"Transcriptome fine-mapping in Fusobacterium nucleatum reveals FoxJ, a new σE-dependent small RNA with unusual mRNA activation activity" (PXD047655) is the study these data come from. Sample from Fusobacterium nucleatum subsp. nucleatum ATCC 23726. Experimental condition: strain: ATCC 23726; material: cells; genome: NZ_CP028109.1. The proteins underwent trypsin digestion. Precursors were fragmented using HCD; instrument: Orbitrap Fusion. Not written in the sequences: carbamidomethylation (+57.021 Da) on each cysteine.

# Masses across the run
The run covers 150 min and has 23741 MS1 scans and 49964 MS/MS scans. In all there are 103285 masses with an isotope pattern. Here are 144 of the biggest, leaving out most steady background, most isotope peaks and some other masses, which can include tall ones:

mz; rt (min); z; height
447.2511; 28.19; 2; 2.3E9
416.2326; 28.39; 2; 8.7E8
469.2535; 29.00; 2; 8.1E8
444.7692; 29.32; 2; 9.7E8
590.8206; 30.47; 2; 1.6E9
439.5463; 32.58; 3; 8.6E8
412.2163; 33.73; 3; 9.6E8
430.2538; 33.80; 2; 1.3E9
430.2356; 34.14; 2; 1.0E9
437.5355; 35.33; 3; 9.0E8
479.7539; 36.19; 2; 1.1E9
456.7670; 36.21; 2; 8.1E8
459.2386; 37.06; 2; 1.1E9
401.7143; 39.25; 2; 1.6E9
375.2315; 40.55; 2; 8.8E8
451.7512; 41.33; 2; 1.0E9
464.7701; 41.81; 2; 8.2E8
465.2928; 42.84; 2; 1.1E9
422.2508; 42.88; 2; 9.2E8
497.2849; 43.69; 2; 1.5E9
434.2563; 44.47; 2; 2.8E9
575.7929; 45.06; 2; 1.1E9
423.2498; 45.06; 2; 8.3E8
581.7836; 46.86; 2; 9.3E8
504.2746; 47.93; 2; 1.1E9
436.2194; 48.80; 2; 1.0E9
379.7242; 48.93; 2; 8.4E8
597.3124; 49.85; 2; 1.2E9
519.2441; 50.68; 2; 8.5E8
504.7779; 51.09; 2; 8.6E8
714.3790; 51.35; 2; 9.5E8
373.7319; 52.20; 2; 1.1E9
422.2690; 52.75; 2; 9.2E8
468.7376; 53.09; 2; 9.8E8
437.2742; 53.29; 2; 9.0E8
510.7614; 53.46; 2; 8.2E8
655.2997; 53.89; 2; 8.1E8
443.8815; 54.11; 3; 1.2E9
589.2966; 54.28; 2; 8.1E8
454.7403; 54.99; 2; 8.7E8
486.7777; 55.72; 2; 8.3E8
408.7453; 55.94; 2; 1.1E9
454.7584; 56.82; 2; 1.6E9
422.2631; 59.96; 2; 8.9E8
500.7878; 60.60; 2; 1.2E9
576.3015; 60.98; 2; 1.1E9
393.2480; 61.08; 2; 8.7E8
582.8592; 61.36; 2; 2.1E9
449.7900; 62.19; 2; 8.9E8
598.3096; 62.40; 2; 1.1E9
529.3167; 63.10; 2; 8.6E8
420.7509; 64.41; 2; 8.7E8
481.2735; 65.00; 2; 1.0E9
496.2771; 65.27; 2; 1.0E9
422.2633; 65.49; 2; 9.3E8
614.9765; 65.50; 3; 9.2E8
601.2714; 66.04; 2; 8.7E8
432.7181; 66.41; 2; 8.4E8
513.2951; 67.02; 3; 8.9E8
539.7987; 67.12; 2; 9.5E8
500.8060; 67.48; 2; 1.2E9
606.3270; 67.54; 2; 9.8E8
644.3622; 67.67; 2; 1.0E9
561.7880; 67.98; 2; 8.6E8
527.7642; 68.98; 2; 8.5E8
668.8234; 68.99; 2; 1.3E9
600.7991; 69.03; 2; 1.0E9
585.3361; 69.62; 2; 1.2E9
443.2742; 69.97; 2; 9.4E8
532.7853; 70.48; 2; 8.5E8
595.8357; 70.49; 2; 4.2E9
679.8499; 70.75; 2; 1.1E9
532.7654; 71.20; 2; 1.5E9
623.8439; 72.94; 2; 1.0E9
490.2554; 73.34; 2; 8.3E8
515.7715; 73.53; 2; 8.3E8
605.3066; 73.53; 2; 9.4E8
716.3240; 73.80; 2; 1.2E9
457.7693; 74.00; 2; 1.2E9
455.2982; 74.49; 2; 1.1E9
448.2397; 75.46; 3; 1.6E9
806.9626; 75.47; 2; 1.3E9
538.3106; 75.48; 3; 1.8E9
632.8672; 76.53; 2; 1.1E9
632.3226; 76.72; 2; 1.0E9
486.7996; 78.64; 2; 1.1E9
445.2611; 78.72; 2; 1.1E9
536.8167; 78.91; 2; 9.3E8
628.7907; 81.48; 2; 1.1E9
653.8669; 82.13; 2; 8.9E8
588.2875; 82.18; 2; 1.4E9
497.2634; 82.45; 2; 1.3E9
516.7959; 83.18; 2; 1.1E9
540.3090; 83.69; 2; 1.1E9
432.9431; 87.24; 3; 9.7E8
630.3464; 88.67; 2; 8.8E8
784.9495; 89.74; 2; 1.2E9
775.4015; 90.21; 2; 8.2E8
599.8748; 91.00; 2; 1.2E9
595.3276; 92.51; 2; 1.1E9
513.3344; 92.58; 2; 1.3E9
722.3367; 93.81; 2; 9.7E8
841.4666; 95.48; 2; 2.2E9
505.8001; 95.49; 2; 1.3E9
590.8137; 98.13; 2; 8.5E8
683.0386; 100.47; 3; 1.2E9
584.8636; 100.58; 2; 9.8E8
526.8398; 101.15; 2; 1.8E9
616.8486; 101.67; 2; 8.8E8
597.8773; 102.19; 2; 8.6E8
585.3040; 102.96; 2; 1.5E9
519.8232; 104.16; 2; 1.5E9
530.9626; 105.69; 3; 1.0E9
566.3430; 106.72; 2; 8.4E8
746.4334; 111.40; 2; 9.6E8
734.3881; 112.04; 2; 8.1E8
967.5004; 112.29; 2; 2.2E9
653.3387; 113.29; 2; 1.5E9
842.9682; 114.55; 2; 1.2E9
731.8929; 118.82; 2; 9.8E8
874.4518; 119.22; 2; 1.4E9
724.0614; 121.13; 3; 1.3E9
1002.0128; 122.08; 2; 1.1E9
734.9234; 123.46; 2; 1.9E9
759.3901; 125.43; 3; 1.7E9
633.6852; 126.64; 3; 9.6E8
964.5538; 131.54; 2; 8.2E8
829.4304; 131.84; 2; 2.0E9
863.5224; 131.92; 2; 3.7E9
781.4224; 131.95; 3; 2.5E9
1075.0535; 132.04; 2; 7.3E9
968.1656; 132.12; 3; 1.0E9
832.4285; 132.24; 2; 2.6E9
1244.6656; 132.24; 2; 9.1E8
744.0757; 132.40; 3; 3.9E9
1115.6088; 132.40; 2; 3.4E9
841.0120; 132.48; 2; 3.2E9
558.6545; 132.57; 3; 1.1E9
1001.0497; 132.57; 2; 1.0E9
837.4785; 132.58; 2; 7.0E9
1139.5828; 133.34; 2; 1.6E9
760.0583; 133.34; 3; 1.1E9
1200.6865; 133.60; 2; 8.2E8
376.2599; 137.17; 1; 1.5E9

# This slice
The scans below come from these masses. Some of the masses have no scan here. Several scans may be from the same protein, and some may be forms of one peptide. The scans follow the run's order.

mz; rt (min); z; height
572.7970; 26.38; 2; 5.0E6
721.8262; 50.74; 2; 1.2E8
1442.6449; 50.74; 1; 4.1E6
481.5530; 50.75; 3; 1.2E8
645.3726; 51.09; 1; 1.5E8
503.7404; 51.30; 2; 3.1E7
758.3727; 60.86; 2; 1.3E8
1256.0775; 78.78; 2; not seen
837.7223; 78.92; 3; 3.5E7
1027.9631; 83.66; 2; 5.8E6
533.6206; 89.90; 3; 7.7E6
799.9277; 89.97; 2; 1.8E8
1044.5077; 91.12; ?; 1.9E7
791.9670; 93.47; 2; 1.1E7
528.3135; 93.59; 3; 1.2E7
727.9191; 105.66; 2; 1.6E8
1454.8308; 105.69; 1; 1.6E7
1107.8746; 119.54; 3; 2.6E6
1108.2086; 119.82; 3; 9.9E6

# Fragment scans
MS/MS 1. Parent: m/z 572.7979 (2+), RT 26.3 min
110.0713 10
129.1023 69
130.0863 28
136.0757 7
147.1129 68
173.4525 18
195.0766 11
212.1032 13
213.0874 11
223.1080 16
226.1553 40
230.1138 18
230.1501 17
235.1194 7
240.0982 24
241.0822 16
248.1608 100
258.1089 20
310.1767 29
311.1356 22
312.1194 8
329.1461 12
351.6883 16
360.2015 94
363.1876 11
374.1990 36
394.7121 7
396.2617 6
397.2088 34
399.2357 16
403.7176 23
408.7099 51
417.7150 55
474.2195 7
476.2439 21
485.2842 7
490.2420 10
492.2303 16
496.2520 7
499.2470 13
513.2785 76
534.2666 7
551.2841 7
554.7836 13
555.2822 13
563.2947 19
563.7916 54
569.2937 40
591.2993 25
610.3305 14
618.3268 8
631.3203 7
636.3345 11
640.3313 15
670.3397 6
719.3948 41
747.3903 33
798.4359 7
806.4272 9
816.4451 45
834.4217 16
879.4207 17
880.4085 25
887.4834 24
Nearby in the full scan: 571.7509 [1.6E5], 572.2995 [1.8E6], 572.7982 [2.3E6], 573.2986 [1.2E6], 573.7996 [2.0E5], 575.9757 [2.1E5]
Call: QEAPKVEDTK (0.99)
From: Ion-translocating oxidoreductase complex subunit B (rnfB, D5RF75)
Fragment assignments: 129.1023 y1-H2O | 130.0863 y1-NH3 | 147.1129 y1 | 226.1553 int PK | 230.1138 a2 | 230.1501 y2-H2O | 240.0982 b2-H2O | 241.0822 b2-NH3 | 248.1608 y2 | 258.1089 b2 | 311.1356 b3-H2O | 312.1194 b3-NH3 | 329.1461 b3 | 351.6883 y6-NH3^2+ | 360.2015 y6^2+ | 363.1876 y3 | 396.2617 int APKV | 474.2195 y4-H2O | 492.2303 y4 | 563.7916 precursor-H2O^2+ | 569.2937 int PKVED | 591.2993 y5 | 636.3345 b6-NH3 | 670.3397 int PKVEDT | 719.3948 y6 | 798.4359 y7-H2O | 816.4451 y7 | 879.4207 b8-H2O | 880.4085 b8-NH3 | 887.4834 y8
Further peaks fit a co-eluting peptide: RLENPHSYK (2+, m/z 572.30): 310.1767 y2 | 397.2088 y3 | 399.2357 b3 | 513.2785 b4 | 534.2666 y4 | 610.3305 b5 | 631.3203 y5 | 747.3903 b6 | 834.4217 b7

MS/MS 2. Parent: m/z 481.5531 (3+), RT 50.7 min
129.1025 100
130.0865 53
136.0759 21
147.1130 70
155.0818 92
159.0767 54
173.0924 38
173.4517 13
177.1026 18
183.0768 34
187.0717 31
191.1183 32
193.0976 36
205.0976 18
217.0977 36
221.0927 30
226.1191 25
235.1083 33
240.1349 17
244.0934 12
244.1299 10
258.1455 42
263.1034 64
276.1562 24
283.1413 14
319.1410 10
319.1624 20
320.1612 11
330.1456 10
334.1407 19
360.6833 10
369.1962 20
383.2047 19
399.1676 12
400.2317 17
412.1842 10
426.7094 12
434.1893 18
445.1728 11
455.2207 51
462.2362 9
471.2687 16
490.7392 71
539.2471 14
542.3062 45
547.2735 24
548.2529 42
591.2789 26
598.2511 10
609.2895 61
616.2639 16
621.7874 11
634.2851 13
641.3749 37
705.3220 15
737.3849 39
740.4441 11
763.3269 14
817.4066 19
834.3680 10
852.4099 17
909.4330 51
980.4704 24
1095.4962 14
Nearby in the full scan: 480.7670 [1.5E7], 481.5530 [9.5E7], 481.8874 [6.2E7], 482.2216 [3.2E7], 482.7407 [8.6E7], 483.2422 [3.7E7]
Call: EAFDAGDKEGFEK (0.99)
From: Ion-translocating oxidoreductase complex subunit B (rnfB, D5RF75)
Fragment assignments: 129.1025 y1-H2O | 130.0865 y1-NH3 | 147.1130 y1 | 159.0767 int DA-CO | 173.0924 a2 | 177.1026 int GF-CO | 183.0768 b2-H2O | 187.0717 int DA | 205.0976 int GF | 235.1083 int FD-CO | 244.0934 int DAG | 244.1299 int DK | 258.1455 y2-H2O | 263.1034 int FD | 276.1562 y2 | 320.1612 a3 | 330.1456 b3-H2O | 334.1407 int AFD | 360.6833 y6-NH3^2+ | 369.1962 y6^2+ | 426.7094 y7^2+ | 445.1728 b4-H2O | 455.2207 y8^2+ | 462.2362 y4-H2O | 490.7392 y9^2+ | 539.2471 y10-H2O^2+ | 548.2529 y10^2+ | 591.2789 y5-H2O | 609.2895 y5 | 621.7874 y11^2+ | 737.3849 y6 | 834.3680 b8 | 852.4099 y7 | 909.4330 y8 | 980.4704 y9 | 1095.4962 y10

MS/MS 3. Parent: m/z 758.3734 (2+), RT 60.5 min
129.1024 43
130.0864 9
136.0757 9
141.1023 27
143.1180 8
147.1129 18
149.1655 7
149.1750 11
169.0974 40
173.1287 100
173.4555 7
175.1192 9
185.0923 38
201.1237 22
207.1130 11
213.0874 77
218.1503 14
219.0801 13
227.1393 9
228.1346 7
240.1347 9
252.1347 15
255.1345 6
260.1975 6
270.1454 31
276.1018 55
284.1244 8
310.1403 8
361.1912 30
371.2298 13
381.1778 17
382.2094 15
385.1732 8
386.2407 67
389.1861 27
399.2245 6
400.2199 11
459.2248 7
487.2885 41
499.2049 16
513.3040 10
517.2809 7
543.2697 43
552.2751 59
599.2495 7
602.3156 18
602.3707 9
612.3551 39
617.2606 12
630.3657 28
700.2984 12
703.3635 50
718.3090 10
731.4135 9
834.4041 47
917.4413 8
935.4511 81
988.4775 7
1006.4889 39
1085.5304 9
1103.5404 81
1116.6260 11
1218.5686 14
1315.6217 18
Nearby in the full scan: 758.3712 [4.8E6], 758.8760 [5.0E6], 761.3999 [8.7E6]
Call: TVPDPATMTDTPAAK (0.99)
From: Ion-translocating oxidoreductase complex subunit B (rnfB, D5RF75)
Fragment assignments: 129.1024 y1-H2O | 130.0864 y1-NH3 | 141.1023 int PA-CO | 147.1129 y1 | 169.0974 int PA | 173.1287 a2 | 185.0923 int PD-CO | 201.1237 b2 | 213.0874 int PD | 218.1503 y2 | 240.1347 int PAA | 252.1347 int PAT-H2O | 270.1454 int PAT | 284.1244 int DPA | 310.1403 int PDP | 381.1778 int PDPA | 385.1732 int DPAT | 386.2407 y4 | 459.2248 y9-H2O^2+ | 487.2885 y5 | 543.2697 y11-H2O^2+ | 552.2751 y11^2+ | 602.3156 y6 | 617.2606 int PATMTD | 703.3635 y7 | 834.4041 y8 | 917.4413 y9-H2O | 935.4511 y9 | 988.4775 y10-H2O | 1006.4889 y10 | 1085.5304 y11-H2O | 1103.5404 y11 | 1218.5686 y12 | 1315.6217 y13

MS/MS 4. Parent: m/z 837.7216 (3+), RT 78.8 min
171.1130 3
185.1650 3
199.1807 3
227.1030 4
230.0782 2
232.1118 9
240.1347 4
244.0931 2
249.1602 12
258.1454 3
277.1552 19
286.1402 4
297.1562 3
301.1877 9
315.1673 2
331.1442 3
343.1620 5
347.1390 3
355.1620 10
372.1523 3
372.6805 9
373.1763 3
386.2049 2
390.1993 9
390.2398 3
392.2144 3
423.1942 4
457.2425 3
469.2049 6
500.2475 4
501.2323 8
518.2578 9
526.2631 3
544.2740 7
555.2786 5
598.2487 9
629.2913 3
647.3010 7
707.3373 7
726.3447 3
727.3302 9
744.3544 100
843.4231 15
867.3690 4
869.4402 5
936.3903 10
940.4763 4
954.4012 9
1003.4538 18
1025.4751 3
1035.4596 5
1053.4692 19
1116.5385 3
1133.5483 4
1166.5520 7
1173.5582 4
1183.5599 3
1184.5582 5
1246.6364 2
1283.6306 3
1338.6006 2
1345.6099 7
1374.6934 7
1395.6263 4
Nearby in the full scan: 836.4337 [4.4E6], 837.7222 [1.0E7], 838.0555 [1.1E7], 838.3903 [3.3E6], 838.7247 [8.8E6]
Call: KQEASYCSVLGDGLCVPEQNEK (0.99)
From: Ion-translocating oxidoreductase complex subunit B (rnfB, D5RF75)
Fragment assignments: 171.1130 int LG | 227.1030 int PE | 230.0782 int GDG | 240.1347 b2-NH3 | 244.0931 int NE | 258.1454 y2-H2O | 286.1402 int LGD | 331.1442 int GLC | 343.1620 int LGDG | 347.1390 int CSV | 355.1620 int PEQ | 372.1523 int EQN | 372.6805 y6^2+ | 373.1763 y3-NH3 | 386.2049 b3 | 390.1993 y3 | 457.2425 b4 | 469.2049 int PEQN | 500.2475 y4-H2O | 501.2323 y4-NH3 | 518.2578 y4 | 526.2631 b5-H2O | 544.2740 b5 | 598.2487 int PEQNE | 629.2913 y5-H2O | 647.3010 y5 | 707.3373 b6 | 726.3447 y6-H2O | 727.3302 y6-NH3 | 744.3544 y6 | 843.4231 y7 | 867.3690 b7 | 936.3903 b8-H2O | 954.4012 b8 | 1003.4538 y8 | 1025.4751 a9 | 1035.4596 b9-H2O | 1053.4692 b9 | 1116.5385 y9 | 1166.5520 b10 | 1173.5582 y10 | 1338.6006 b12 | 1345.6099 y12 | 1395.6263 b13

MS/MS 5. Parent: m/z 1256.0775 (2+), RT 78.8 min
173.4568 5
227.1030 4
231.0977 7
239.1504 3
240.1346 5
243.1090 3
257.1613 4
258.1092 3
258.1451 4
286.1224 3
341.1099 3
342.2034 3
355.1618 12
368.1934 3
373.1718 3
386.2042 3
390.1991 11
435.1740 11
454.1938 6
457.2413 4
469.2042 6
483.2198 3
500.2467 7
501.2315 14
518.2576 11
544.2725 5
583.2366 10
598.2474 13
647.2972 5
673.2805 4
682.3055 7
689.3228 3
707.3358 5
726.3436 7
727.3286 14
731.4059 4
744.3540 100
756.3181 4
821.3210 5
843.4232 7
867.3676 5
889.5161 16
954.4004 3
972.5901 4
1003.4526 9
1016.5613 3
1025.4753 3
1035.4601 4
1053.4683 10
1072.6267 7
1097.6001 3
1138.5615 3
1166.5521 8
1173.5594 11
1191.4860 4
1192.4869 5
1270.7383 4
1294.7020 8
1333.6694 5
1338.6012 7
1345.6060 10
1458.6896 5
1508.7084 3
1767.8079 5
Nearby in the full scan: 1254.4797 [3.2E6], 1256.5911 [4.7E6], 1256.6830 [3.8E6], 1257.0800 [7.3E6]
Same neutral mass as scan 4, in a different charge state and at about the same time. Recurring here: that scan's y3, y4, y5, y6, y7, y8, y10 and y12.
Call: KQEASYCSVLGDGLCVPEQNEK (0.99)
From: Ion-translocating oxidoreductase complex subunit B (rnfB, D5RF75)
Fragment assignments: 227.1030 int PE | 239.1504 b2-H2O | 240.1346 b2-NH3 | 243.1090 int QN | 257.1613 b2 | 258.1092 int QE | 258.1451 y2-H2O | 355.1618 int PEQ | 368.1934 b3-H2O | 373.1718 y3-NH3 | 386.2042 b3 | 390.1991 y3 | 457.2413 b4 | 469.2042 int PEQN | 500.2467 y4-H2O | 501.2315 y4-NH3 | 518.2576 y4 | 544.2725 b5 | 598.2474 int PEQNE | 647.2972 y5 | 689.3228 b6-H2O | 707.3358 b6 | 726.3436 y6-H2O | 727.3286 y6-NH3 | 744.3540 y6 | 843.4232 y7 | 867.3676 b7 | 954.4004 b8 | 1003.4526 y8 | 1025.4753 a9 | 1035.4601 b9-H2O | 1053.4683 b9 | 1138.5615 a10 | 1166.5521 b10 | 1173.5594 y10 | 1338.6012 b12 | 1345.6060 y12 | 1458.6896 y13 | 1508.7084 b14 | 1767.8079 b16

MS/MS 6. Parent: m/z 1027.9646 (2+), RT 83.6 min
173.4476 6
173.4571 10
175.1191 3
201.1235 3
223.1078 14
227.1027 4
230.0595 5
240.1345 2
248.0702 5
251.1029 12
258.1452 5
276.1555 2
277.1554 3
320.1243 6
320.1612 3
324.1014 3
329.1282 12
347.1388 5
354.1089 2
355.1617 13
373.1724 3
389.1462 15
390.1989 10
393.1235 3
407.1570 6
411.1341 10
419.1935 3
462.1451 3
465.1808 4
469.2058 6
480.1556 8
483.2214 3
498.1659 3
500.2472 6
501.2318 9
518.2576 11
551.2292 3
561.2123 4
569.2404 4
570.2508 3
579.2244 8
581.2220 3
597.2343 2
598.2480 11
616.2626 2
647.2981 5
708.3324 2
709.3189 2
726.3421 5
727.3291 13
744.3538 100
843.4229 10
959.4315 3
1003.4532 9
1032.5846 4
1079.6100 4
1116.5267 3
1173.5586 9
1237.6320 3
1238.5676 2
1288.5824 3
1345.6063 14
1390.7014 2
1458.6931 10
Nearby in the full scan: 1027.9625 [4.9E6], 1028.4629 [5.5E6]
Relative to scan 5, the neutral mass is about 456.23 Da lighter. The peaks in common include scan 5's y4, y5, y6, y7, y8, y10, y12 and y13. Shifted by that mass: that scan's b6 to 251.1029 (b2 here), b7 to 411.1341 (b3 here), b8 to 498.1659 (b4 here), b9 to 597.2343 (b5 here).
Call: SYCSVLGDGLCVPEQNEK (0.99)
From: Ion-translocating oxidoreductase complex subunit B (rnfB, D5RF75)
Fragment assignments: 223.1078 a2 | 227.1027 int PE | 230.0595 int CS-H2O | 248.0702 int CS | 251.1029 b2 | 258.1452 y2-H2O | 276.1555 y2 | 324.1014 int YC | 329.1282 int CSV-H2O | 347.1388 int CSV | 355.1617 int PEQ | 373.1724 y3-NH3 | 390.1989 y3 | 393.1235 b3-H2O | 411.1341 b3 | 469.2058 int PEQN | 480.1556 b4-H2O | 498.1659 b4 | 500.2472 y4-H2O | 501.2318 y4-NH3 | 518.2576 y4 | 569.2404 a5 | 579.2244 b5-H2O | 597.2343 b5 | 598.2480 int PEQNE | 647.2981 y5 | 726.3421 y6-H2O | 727.3291 y6-NH3 | 744.3538 y6 | 843.4229 y7 | 1003.4532 y8 | 1116.5267 y9 | 1173.5586 y10 | 1288.5824 y11 | 1345.6063 y12 | 1458.6931 y13

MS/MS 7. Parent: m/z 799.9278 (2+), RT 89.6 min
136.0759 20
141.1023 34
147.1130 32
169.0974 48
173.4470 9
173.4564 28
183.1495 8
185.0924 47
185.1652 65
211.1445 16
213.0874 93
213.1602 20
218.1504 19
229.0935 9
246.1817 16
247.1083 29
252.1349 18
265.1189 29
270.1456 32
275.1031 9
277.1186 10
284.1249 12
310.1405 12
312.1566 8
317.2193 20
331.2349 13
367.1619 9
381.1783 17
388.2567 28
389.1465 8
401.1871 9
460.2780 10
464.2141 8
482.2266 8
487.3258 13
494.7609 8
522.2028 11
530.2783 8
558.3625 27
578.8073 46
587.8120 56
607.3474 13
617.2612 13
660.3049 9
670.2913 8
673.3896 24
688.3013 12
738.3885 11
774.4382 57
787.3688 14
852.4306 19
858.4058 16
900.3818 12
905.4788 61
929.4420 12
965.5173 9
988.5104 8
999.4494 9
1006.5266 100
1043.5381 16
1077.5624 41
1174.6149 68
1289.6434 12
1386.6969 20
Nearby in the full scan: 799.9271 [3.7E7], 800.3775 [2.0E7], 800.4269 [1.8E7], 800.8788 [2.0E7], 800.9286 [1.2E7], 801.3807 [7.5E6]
Call: IVPDPATMTDAVAAVK (0.99)
From: Ion-translocating oxidoreductase complex subunit B (rnfB, D5RF75)
Fragment assignments: 141.1023 int PA-CO | 147.1130 y1 | 169.0974 int PA | 185.0924 int PD-CO | 185.1652 a2 | 213.0874 int PD | 213.1602 b2 | 246.1817 y2 | 252.1349 int PAT-H2O | 270.1456 int PAT | 284.1249 int DPA | 310.1405 int PDP | 312.1566 int VPD | 317.2193 y3 | 381.1783 int PDPA | 388.2567 y4 | 401.1871 int PATM | 482.2266 int PDPAT | 487.3258 y5 | 494.7609 y10-H2O^2+ | 530.2783 y11-H2O^2+ | 558.3625 y6 | 578.8073 y12-H2O^2+ | 587.8120 y12^2+ | 617.2612 int PATMTD | 673.3896 y7 | 774.4382 y8 | 905.4788 y9 | 988.5104 y10-H2O | 1006.5266 y10 | 1077.5624 y11 | 1174.6149 y12 | 1289.6434 y13 | 1386.6969 y14
Further peaks fit a co-eluting peptide: EYNNNINMFEIAK (2+, m/z 800.38): 218.1504 y2 | 331.2349 y3 | 460.2780 y4 | 607.3474 y5 | 738.3885 y6 | 852.4306 y7 | 965.5173 y8

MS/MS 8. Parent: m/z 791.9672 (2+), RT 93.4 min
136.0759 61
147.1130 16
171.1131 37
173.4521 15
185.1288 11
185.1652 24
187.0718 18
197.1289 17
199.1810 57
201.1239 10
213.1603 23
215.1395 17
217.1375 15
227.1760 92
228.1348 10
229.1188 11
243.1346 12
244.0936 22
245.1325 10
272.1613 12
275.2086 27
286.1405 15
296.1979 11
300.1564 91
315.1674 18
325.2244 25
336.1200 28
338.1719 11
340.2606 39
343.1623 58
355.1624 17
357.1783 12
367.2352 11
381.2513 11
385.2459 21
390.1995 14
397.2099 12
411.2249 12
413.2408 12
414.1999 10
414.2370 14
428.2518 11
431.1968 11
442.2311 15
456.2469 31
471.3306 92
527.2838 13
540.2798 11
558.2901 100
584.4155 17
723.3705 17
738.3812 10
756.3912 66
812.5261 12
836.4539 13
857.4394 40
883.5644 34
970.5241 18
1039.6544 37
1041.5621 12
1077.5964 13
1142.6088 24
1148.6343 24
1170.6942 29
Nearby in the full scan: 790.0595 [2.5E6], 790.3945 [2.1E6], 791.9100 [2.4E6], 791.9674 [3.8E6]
Call: IGEIMGVAVEIPVKK (0.99)
From: Ion-translocating oxidoreductase complex subunit B (rnfB, D5RF75)
Fragment assignments: 147.1130 y1 | 171.1131 b2 | 228.1348 int GVA | 272.1613 a3 | 275.2086 y2 | 300.1564 b3 | 325.2244 int PVK | 385.2459 a4 | 413.2408 b4 | 431.1968 int GEIM | 471.3306 y4 | 584.4155 y5 | 812.5261 y7 | 883.5644 y8 | 1039.6544 y10 | 1170.6942 y11

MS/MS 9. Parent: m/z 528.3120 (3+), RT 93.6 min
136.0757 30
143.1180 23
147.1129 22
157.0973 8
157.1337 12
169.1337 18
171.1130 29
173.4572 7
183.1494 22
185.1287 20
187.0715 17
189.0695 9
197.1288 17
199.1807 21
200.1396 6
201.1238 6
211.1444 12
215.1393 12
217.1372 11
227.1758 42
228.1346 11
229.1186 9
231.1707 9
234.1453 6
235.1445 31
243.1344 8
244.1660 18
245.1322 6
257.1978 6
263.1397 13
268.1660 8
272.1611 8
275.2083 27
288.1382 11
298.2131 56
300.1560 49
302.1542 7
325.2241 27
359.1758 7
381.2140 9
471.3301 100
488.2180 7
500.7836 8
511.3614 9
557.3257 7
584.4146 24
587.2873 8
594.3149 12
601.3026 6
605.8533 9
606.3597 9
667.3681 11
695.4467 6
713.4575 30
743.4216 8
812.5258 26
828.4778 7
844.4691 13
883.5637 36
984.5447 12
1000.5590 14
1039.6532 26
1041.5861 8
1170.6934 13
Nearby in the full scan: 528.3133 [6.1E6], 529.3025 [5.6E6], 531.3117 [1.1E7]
Same neutral mass as scan 8, in a different charge state and at about the same time. The peaks in common include scan 8's y1, y2, y4, y5, y7, y8, y10 and y11.
Call: IGEIMGVAVEIPVKK (0.99)
From: Ion-translocating oxidoreductase complex subunit B (rnfB, D5RF75)
Fragment assignments: 143.1180 a2 | 147.1129 y1 | 171.1130 b2 | 228.1346 int GVA | 257.1978 y2-H2O | 272.1611 a3 | 275.2083 y2 | 288.1382 int MGV | 300.1560 b3 | 302.1542 int IMG | 325.2241 int PVK | 359.1758 int MGVA | 471.3301 y4 | 584.4146 y5 | 601.3026 b6 | 695.4467 y6-H2O | 713.4575 y6 | 812.5258 y7 | 883.5637 y8 | 1039.6532 y10 | 1170.6934 y11

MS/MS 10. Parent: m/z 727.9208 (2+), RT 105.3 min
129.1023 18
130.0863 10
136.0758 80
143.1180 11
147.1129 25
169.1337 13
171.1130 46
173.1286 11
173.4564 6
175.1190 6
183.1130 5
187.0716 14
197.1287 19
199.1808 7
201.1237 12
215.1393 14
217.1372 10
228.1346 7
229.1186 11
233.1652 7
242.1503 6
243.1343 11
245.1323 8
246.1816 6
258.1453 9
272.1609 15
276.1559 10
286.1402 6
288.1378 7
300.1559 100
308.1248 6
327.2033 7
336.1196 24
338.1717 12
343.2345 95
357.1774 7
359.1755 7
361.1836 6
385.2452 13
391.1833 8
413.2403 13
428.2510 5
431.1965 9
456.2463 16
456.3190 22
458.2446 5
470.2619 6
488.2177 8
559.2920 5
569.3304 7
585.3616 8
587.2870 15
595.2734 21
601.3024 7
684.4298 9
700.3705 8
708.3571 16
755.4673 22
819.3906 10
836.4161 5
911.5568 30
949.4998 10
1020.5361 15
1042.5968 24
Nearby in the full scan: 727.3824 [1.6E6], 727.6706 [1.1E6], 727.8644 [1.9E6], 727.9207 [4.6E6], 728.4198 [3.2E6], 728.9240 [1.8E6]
Relative to scan 9, the neutral mass is about 128.09 Da lighter. Shared peaks include scan 9's b2, b3, b6 and y1. Moved by the same mass: that scan's y4 to 343.2345 (y3 here), y5 to 456.3190 (y4 here), y6 to 585.3616 (y5 here), y7 to 684.4298 (y6 here), y8 to 755.4673 (y7 here).
Call: IGEIMGVAVEIPVK (0.99)
From: Ion-translocating oxidoreductase complex subunit B (rnfB, D5RF75)
Fragment assignments: 129.1023 y1-H2O | 130.0863 y1-NH3 | 143.1180 a2 | 147.1129 y1 | 169.1337 int PV-CO | 171.1130 b2 | 187.0716 int GE | 197.1287 int PV | 201.1237 int VE-CO | 215.1393 int EI-CO | 217.1372 int IM-CO | 228.1346 int GVA | 229.1186 int VE | 243.1343 int EI | 245.1323 int IM | 246.1816 y2 | 272.1609 a3 | 288.1378 int MGV | 300.1559 b3 | 327.2033 int GVAV | 343.2345 y3 | 359.1755 int MGVA | 385.2452 a4 | 413.2403 b4 | 431.1965 int GEIM | 456.3190 y4 | 585.3616 y5 | 601.3024 b6 | 684.4298 y6 | 700.3705 b7 | 755.4673 y7 | 911.5568 y9 | 1042.5968 y10

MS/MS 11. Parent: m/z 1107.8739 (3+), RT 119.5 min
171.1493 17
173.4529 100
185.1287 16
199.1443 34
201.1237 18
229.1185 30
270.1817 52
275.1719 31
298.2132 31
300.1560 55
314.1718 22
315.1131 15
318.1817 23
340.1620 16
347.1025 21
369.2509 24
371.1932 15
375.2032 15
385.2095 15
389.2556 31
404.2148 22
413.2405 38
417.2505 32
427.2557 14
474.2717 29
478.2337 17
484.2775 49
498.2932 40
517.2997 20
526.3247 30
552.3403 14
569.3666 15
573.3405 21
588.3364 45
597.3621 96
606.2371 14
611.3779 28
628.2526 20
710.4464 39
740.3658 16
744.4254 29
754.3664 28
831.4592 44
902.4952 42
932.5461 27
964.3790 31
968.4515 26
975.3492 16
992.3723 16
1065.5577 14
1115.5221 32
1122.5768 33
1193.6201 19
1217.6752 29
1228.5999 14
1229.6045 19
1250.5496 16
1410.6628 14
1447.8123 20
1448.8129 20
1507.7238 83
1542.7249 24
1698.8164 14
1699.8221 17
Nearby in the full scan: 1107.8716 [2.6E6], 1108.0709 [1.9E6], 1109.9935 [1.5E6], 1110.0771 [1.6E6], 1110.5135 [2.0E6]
Call: VEAILAILPGANCGACGFPGCAGYASGVALEGAK (0.99)
From: Ion-translocating oxidoreductase complex subunit B (rnfB, D5RF75)
Fragment assignments: 185.1287 int AI | 201.1237 a2 | 229.1185 b2 | 275.1719 y3 | 298.2132 int AIL | 300.1560 b3 | 314.1718 int EAI | 315.1131 int PGC | 340.1620 int PGAN | 369.2509 int AILA | 371.1932 int ALEG | 404.2148 y4 | 413.2405 b4 | 427.2557 int EAIL | 517.2997 y5 | 526.3247 b5 | 569.3666 a6 | 588.3364 y6 | 597.3621 b6 | 606.2371 int PGCAGY | 710.4464 b7 | 744.4254 y8 | 754.3664 y16^2+ | 831.4592 y9 | 902.4952 y10 | 1065.5577 y11 | 1122.5768 y12 | 1193.6201 y13 | 1410.6628 y15 | 1507.7238 y16
Further peaks fit a co-eluting peptide: VVAFVGVGDAAIFGGNYVEAMK (2+, m/z 1107.57): 199.1443 b2 | 270.1817 b3 | 417.2505 b4 | 478.2337 y4 | 573.3405 b6 | 740.3658 y6 | 968.4515 y9 | 1115.5221 y10 | 1228.5999 y11 | 1542.7249 y15 | 1698.8164 y17

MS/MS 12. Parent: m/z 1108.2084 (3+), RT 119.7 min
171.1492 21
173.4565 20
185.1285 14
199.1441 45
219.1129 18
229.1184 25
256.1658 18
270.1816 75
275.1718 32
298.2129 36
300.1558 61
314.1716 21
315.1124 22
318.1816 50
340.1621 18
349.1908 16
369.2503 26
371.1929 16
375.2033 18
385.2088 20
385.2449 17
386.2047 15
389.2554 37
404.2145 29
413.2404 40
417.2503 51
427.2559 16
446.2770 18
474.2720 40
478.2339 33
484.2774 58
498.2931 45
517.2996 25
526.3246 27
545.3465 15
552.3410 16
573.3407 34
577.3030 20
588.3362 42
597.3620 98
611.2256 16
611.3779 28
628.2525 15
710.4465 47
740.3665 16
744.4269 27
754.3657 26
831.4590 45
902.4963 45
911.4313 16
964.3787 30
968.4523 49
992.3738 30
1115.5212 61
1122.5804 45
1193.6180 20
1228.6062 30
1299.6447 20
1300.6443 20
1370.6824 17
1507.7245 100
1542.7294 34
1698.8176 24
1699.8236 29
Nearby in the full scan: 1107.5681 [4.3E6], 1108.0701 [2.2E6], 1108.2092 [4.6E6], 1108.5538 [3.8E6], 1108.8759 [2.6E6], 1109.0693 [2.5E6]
Call: VEAILAILPGANCGACGFPGCAGYASGVALEGAK isolated at M+1 (0.85)
From: Ion-translocating oxidoreductase complex subunit B (rnfB, D5RF75)
Fragment assignments: 229.1184 b2 | 275.1718 y3 | 298.2129 int AIL | 300.1558 b3 | 314.1716 int EAI | 315.1124 int PGC | 340.1621 int PGAN | 369.2503 int AILA | 371.1929 int ALEG | 385.2449 a4 | 386.2047 y4-H2O | 404.2145 y4 | 413.2404 b4 | 427.2559 int EAIL | 517.2996 y5 | 526.3246 b5 | 588.3362 y6 | 597.3620 b6 | 710.4465 b7 | 744.4269 y8 | 754.3657 y16^2+ | 831.4590 y9 | 902.4963 y10 | 1122.5804 y12 | 1193.6180 y13 | 1507.7245 y16

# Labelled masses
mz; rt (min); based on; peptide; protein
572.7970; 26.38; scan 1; QEAPKVEDTK; rnfB
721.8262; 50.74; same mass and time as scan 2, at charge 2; EAFDAGDKEGFEK; rnfB
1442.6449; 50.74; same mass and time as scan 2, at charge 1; EAFDAGDKEGFEK; rnfB
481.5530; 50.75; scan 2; EAFDAGDKEGFEK; rnfB
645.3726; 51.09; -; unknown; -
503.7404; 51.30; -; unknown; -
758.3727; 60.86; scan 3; TVPDPATMTDTPAAK; rnfB
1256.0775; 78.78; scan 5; KQEASYCSVLGDGLCVPEQNEK; rnfB
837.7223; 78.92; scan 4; KQEASYCSVLGDGLCVPEQNEK; rnfB
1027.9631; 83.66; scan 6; SYCSVLGDGLCVPEQNEK; rnfB
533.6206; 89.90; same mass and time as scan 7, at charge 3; IVPDPATMTDAVAAVK; rnfB
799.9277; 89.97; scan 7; IVPDPATMTDAVAAVK; rnfB
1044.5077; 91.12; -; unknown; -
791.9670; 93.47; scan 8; IGEIMGVAVEIPVKK; rnfB
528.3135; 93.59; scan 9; IGEIMGVAVEIPVKK; rnfB
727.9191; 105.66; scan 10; IGEIMGVAVEIPVK; rnfB
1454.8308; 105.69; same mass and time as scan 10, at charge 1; IGEIMGVAVEIPVK; rnfB
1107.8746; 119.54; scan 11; VEAILAILPGANCGACGFPGCAGYASGVALEGAK; rnfB
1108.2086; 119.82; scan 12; VEAILAILPGANCGACGFPGCAGYASGVALEGAK isolated at M+1; rnfB

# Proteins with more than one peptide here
- Scans 1, 2, 3, 4, 5, 6, 7, 8, 9, 10, 11 and 12: 9 peptides of Ion-translocating oxidoreductase complex subunit B (rnfB, D5RF75). These scans cover residues 37-70, 85-99, 139-151, 250-265 and 325-371 of its 385 residues.